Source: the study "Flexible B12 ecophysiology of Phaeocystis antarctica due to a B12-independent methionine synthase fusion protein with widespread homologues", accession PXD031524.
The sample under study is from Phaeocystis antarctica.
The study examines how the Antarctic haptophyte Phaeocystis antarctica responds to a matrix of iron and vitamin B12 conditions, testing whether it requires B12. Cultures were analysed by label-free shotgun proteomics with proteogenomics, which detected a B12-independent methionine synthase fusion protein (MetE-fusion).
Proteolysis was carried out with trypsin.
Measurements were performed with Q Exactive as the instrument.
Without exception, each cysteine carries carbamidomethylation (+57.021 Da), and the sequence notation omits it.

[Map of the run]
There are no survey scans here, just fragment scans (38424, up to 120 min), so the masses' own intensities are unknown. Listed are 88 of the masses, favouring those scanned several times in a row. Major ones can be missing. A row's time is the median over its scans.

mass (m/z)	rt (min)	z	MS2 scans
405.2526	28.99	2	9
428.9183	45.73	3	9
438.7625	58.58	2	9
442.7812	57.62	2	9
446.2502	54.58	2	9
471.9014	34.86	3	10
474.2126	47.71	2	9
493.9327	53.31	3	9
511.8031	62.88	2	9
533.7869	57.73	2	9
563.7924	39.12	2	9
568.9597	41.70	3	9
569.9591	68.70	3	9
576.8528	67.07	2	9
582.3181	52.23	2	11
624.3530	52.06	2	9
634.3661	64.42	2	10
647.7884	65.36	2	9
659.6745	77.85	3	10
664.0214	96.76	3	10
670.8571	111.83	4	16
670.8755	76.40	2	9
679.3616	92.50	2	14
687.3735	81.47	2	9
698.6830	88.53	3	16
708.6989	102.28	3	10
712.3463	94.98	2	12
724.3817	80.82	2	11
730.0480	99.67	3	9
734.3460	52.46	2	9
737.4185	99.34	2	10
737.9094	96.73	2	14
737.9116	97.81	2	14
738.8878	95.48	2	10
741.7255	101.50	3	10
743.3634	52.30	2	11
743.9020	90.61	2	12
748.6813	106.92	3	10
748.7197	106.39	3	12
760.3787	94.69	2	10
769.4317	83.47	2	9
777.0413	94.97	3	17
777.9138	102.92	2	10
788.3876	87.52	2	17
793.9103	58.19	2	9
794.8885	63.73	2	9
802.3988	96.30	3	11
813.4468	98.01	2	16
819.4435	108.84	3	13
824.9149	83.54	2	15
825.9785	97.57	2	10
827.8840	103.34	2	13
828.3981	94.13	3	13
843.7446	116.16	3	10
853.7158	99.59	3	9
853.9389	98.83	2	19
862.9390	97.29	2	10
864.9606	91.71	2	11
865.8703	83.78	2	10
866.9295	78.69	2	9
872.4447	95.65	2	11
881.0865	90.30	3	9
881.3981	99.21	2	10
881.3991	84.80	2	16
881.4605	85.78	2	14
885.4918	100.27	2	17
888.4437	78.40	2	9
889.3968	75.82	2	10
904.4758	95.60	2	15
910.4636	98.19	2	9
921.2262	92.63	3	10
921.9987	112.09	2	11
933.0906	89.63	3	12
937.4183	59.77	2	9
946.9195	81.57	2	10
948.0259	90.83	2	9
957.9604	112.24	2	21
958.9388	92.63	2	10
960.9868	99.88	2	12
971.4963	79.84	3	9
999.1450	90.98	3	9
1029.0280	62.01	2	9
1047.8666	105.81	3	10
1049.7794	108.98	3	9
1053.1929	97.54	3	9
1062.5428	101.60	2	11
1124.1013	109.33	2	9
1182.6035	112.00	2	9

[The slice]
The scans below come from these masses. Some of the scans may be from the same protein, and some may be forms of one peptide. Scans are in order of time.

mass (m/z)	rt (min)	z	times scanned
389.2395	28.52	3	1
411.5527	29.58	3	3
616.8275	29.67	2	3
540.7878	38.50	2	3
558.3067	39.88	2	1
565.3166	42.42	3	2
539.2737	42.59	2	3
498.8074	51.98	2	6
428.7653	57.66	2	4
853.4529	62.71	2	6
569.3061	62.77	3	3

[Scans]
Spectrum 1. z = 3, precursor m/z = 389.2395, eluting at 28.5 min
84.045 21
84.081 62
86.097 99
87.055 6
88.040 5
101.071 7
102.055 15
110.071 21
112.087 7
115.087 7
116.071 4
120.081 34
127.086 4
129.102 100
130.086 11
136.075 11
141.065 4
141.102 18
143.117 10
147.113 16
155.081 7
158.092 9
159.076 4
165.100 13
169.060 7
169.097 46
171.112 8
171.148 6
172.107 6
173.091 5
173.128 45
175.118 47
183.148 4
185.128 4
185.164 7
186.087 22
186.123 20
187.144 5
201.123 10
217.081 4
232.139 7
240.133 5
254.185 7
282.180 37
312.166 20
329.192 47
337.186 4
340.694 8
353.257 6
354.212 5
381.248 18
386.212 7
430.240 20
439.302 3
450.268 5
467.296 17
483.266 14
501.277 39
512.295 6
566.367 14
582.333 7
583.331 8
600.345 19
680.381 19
Proposed sequence: GKPAIVVATPGR (confidence 0.99)
From: RNA helicase (PANT1444_LOCUS19049, A0A7S0NDS6)
What each peak is:
y1 175.118
y2 232.139
y3 329.192
y3++ 165.100
y4 430.240
y5 501.277
y6 600.345
b2 186.123
b4 354.212
b5 467.296
b6 566.367
y1-NH3 158.092
y3-NH3 312.166
y5-H2O 483.266
y6-H2O 582.333
b2-NH3 169.097
b4-NH3 337.186
b5-NH3 450.268
a5 439.302
internal-PG-CO 127.086
internal-VA-CO 143.117
internal-PG 155.081
internal-VA 171.112
internal-AT 173.091
internal-AI 185.128
internal-PAI 282.180
internal-PAIV 381.248
imm K-NH3 84.081
imm L/I 86.097
imm R-NH3 112.087

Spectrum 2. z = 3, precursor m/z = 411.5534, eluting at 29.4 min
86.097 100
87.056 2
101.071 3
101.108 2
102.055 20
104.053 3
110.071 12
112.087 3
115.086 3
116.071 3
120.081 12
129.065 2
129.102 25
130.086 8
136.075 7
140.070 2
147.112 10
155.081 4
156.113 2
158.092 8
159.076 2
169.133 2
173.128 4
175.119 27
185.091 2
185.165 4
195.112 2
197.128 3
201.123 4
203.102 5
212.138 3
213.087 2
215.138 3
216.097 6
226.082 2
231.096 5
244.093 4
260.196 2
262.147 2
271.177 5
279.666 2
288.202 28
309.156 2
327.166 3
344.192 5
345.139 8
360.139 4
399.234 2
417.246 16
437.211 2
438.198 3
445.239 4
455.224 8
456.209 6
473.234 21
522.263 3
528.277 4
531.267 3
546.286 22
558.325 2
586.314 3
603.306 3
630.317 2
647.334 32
Proposed sequence: KTNEITEELR (confidence 0.99)
From: Chaperone protein DnaK (dnaK, G9FI63)
What each peak is:
y1 175.119
y2 288.202
y3 417.246
y4 546.286
y5 647.334
b3 344.192
b4 473.234
b5 586.314
y1-NH3 158.092
y2-NH3 271.177
y3-H2O 399.234
y4-H2O 528.277
b2-H2O 212.138
b3-NH3 327.166
b4-H2O 455.224
b4-NH3 456.209
a1 101.108
a4 445.239
a5 558.325
internal-IT-H2O 197.128
internal-TE-CO 203.102
internal-TE-H2O 213.087
internal-IT 215.138
internal-TN 216.097
internal-NE-H2O 226.082
internal-TE 231.096
internal-NE 244.093
internal-TNE 345.139
internal-TEE 360.139
imm L/I 86.097
imm N 87.056
imm E 102.055
imm R-NH3 112.087

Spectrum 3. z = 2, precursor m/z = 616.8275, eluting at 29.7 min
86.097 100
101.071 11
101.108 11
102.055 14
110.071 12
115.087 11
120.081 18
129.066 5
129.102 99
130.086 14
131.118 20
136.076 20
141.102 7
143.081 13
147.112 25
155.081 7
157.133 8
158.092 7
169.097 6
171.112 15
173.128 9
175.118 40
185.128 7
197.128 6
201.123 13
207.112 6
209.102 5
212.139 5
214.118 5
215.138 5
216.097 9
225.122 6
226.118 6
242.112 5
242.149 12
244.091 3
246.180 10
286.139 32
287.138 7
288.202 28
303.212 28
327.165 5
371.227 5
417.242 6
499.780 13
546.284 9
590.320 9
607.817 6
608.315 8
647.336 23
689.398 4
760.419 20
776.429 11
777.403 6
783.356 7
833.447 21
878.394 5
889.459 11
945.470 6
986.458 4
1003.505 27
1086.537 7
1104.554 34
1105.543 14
The same neutral mass as scan 2, in a different charge state and at about the same time. Shared peaks include scan 2's y1, y2, y3, y4 and y5.
Proposed sequence: KTNEITEELR (confidence 0.99)
From: Chaperone protein DnaK (dnaK, G9FI63)
What each peak is:
y1 175.118
y2 288.202
y3 417.242
y4 546.284
y5 647.336
y6 760.419
y7 889.459
y8 1003.505
y9 1104.554
y1-NH3 158.092
y9-H2O 1086.537
b2-H2O 212.139
b3-NH3 327.165
a1 101.108
parent-H2O++ 607.817
parent-NH3++ 608.315
imm L/I 86.097
imm E 102.055

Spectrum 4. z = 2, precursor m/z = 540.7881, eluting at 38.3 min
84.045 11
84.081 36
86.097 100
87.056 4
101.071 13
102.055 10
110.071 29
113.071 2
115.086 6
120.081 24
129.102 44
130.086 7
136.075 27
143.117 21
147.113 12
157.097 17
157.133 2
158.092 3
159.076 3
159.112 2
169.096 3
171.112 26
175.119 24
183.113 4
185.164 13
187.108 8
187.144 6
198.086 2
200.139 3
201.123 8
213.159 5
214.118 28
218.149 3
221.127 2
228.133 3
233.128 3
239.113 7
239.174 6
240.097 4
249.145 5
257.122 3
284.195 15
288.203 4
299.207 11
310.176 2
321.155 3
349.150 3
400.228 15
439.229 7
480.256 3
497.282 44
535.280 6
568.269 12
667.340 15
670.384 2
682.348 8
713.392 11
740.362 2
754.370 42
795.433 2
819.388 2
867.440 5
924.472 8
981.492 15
Proposed sequence: VGGLSVETYR (confidence 0.99)
From: Coatomer subunit delta (PANT1444_LOCUS1412, A0A7S0HCE8)
What each peak is:
y1 175.119
y3 439.229
y4 568.269
y5 667.340
y6 754.370
y8 924.472
y9 981.492
b2 157.097
b3 214.118
y1-NH3 158.092
y2-NH3 321.155
a2 129.102
internal-GL-CO 143.117
internal-SV-CO 159.112
internal-SV-H2O 169.096
internal-GL 171.112
internal-LS-H2O 183.113
internal-SV 187.108
internal-LS 201.123
internal-GGL 228.133
imm E-H2O 84.045
imm L/I 86.097
imm E 102.055
imm Y 136.075

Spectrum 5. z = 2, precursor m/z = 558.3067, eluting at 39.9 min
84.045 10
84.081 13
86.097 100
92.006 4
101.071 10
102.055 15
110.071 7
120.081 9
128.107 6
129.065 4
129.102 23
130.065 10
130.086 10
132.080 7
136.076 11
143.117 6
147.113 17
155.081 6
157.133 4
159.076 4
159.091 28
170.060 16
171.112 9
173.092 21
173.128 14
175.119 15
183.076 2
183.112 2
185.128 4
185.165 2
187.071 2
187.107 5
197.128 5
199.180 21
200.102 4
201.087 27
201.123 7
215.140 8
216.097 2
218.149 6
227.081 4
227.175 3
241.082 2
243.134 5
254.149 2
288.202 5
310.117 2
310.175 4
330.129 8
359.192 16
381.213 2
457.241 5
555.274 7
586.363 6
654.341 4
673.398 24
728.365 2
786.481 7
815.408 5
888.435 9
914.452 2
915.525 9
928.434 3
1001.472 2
Proposed sequence: AEEISAQVLR (confidence 0.99)
From: Chaperone protein DnaK (dnaK, G9FI63)
What each peak is:
y1 175.119
y2 288.202
y5 586.363
y6 673.398
y7 786.481
y8 915.525
b2 201.087
b3 330.129
b2-H2O 183.076
a2 173.092
imm E-H2O 84.045
imm L/I 86.097
imm Q 101.071
imm E 102.055

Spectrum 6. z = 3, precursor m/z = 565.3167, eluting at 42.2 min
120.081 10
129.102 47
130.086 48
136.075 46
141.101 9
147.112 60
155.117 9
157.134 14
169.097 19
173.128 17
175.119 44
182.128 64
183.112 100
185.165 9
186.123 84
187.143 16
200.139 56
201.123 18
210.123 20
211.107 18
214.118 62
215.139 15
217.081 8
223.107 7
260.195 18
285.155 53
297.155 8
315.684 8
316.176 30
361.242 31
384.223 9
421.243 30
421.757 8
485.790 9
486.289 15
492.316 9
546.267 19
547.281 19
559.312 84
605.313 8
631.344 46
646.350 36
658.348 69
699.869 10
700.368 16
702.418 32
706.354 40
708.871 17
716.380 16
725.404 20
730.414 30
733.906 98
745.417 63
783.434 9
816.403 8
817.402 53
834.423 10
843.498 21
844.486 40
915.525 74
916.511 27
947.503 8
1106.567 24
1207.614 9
Proposed sequence: QVSYK(me3)VIQTEDTIK (confidence 0.85)
From: Chaperone protein DnaK (dnaK, G9FI63)
What each peak is:
y1 147.112
y2 260.195
y3 361.242
y5 605.313
y6 706.354
y7 834.423
y8 947.503
y12++ 733.906
y13++ 783.434
y1-H2O 129.102
y1-NH3 130.086
y7-H2O 816.403
y7-NH3 817.402
y12-NH3++ 725.404
b2-H2O 210.123
b2-NH3 211.107
b3-H2O 297.155
b5-NH3 631.344
b5-H2O++ 315.684
b5-NH3++ 316.176
b6-NH3 730.414
b7-NH3 843.498
b7-H2O++ 421.757
b8-H2O++ 485.790
b11-H2O++ 658.348
b12-H2O++ 708.871
a2 200.139
parent-H2O+++ 559.312
internal-TI-CO 187.143
internal-TI 215.139
internal-DT 217.081
internal-SYK(me3) 421.243
imm Y 136.075

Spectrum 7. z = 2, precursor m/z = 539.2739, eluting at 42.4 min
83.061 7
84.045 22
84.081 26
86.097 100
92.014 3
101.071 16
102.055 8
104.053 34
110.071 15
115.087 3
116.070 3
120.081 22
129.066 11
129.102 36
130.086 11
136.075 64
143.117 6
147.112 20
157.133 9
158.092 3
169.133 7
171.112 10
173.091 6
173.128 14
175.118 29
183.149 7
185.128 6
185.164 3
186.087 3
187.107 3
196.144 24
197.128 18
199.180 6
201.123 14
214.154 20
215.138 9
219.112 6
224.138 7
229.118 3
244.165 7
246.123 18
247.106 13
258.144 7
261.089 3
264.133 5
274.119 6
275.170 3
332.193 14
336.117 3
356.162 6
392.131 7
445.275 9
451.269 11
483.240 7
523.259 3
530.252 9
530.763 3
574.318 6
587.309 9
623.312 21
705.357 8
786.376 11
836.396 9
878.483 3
Proposed sequence: QIMMEIGQK (confidence 0.99)
From: Chaperone protein DnaK (dnaK, G9FI63)
What each peak is:
y1 147.112
y2 275.170
y3 332.193
y4 445.275
y5 574.318
y6 705.357
y7 836.396
y1-H2O 129.102
y1-NH3 130.086
y2-NH3 258.144
b2-H2O 224.138
b3-NH3 356.162
a1 101.071
a2 214.154
parent-NH3++ 530.763
internal-MME 392.131
imm E-H2O 84.045
imm K-NH3 84.081
imm L/I 86.097
imm E 102.055
imm M 104.053

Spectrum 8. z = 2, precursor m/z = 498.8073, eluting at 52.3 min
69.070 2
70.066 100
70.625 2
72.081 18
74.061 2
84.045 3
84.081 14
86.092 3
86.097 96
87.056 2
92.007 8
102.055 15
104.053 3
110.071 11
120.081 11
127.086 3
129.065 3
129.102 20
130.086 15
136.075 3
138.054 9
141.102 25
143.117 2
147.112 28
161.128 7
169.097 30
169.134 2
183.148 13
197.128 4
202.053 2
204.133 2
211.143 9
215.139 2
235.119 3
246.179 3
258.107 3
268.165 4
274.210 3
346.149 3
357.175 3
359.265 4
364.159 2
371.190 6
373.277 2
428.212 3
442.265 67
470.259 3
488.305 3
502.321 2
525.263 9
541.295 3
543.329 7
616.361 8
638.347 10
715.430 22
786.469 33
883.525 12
Proposed sequence: IPAVQELVK (confidence 0.99)
From: Chaperone protein DnaK (dnaK, G9FI63)
What each peak is:
y1 147.112
y2 246.179
y3 359.265
y4 488.305
y5 616.361
y6 715.430
y7 786.469
y8 883.525
y8++ 442.265
b2 211.143
b6 638.347
y1-H2O 129.102
y1-NH3 130.086
a2 183.148
internal-PA-CO 141.102
internal-PA 169.097
internal-QE 258.107
internal-PAV 268.165
internal-VQE 357.175
internal-QEL 371.190
internal-AVQE 428.212
internal-VQEL 470.259
internal-PAVQE 525.263
imm P 70.066
imm V 72.081
imm E-H2O 84.045
imm K-NH3 84.081
imm L/I 86.097
imm E 102.055

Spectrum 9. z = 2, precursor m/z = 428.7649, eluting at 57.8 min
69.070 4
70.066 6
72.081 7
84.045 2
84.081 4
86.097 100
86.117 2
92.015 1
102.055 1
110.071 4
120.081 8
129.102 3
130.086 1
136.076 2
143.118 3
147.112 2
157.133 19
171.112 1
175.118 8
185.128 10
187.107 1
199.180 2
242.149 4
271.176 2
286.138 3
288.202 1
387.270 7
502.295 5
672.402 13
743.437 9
Proposed sequence: IAGLDVLR (confidence 0.99)
From: Chaperone protein DnaK (dnaK, G9FI63)
What each peak is:
y1 175.118
y2 288.202
y3 387.270
y4 502.295
y6 672.402
y7 743.437
b2 185.128
b3 242.149
y2-NH3 271.176
a2 157.133
internal-GL-CO 143.118
internal-GL 171.112
internal-GLD 286.138
imm V 72.081
imm L/I 86.097

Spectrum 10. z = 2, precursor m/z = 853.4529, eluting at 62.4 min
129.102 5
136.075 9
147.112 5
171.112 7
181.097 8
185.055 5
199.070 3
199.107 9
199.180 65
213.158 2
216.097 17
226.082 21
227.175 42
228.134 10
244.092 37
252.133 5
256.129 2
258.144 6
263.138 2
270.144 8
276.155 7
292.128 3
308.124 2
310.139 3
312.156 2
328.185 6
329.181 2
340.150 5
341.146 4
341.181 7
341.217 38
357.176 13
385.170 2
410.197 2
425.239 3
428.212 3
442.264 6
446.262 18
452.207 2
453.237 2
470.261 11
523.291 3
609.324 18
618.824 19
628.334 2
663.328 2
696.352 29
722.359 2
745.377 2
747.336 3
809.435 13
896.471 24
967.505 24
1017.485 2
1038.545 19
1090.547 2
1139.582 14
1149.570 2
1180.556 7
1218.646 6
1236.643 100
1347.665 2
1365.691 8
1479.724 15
Proposed sequence: IINEPTAASLSYGLEK (confidence 0.99)
From: Chaperone protein DnaK (dnaK, G9FI63)
What each peak is:
y1 147.112
y2 276.155
y4 446.262
y5 609.324
y6 696.352
y7 809.435
y8 896.471
y9 967.505
y10 1038.545
y11 1139.582
y12 1236.643
y12++ 618.824
y13 1365.691
y14 1479.724
b2 227.175
b3 341.217
b4 470.261
y1-H2O 129.102
y2-H2O 258.144
y12-H2O 1218.646
y13-H2O 1347.665
b4-NH3 453.237
b7-NH3 722.359
a2 199.180
a4 442.264
internal-GL 171.112
internal-PT-H2O 181.097
internal-PT 199.107
internal-NE-CO 216.097
internal-NE-H2O 226.082
internal-IN 228.134
internal-NE 244.092
internal-PTA-H2O 252.133
internal-PTA 270.144
internal-SYG 308.124
internal-NEP 341.146
internal-PTAA 341.181
internal-INE 357.176
internal-PTAAS 428.212
imm Y 136.075

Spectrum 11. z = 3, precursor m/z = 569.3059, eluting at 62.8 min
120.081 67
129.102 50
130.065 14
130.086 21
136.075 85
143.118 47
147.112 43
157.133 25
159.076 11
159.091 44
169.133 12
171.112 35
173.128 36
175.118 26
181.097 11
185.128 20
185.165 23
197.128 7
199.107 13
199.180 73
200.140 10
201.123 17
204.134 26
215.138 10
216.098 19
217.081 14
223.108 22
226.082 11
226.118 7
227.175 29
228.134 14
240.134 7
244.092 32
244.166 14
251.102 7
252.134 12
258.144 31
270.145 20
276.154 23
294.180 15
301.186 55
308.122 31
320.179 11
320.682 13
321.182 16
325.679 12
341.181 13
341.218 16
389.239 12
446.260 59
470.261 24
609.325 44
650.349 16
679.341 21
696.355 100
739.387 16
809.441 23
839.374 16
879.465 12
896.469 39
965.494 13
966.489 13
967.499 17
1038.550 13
The same neutral mass as scan 10, at another charge and at about the same time. Shared peaks include that scan's y2, y4, y5, y6, y7, y8, y9 and y10.
Proposed sequence: IINEPTAASLSYGLEK (confidence 0.99)
From: Chaperone protein DnaK (dnaK, G9FI63)
What each peak is:
y1 147.112
y2 276.154
y3 389.239
y4 446.260
y5 609.325
y6 696.355
y7 809.441
y8 896.469
y9 967.499
y10 1038.550
b2 227.175
b3 341.218
b4 470.261
b7 739.387
y1-H2O 129.102
y1-NH3 130.086
y2-H2O 258.144
b6-H2O 650.349
b9-H2O 879.465
a2 199.180
internal-GL-CO 143.118
internal-AS 159.076
internal-GL 171.112
internal-SL-CO 173.128
internal-PT-H2O 181.097
internal-PT 199.107
internal-IN-CO 200.140
internal-SL 201.123
internal-NE-CO 216.098
internal-SY-CO 223.108
internal-NE-H2O 226.082
internal-IN 228.134
internal-NE 244.092
internal-SY 251.102
internal-PTA-H2O 252.134
internal-PTA 270.145
internal-SYG 308.122
internal-PTAA 341.181
imm Y 136.075

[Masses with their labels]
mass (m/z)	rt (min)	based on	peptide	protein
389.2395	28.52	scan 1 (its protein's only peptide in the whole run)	GKPAIVVATPGR	RNA helicase (A0A7S0NDS6) (rests on one peptide)
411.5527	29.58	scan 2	KTNEITEELR	dnaK
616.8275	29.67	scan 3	KTNEITEELR	dnaK
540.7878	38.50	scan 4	VGGLSVETYR	Coatomer subunit delta (A0A7S0HCE8)
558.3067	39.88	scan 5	AEEISAQVLR	dnaK
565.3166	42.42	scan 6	QVSYK(me3)VIQTEDTIK	dnaK
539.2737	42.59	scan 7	QIMMEIGQK	dnaK
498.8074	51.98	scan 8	IPAVQELVK	dnaK
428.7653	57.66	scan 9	IAGLDVLR	dnaK
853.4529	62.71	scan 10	IINEPTAASLSYGLEK	dnaK
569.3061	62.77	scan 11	IINEPTAASLSYGLEK	dnaK

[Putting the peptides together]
- Scans 2, 3, 5, 6, 7, 8, 9, 10 and 11: 7 peptides of Chaperone protein DnaK (dnaK, G9FI63). These scans cover residues 76-99, 111-120, 159-182, 340-348 and 587-595 of its 621 residues.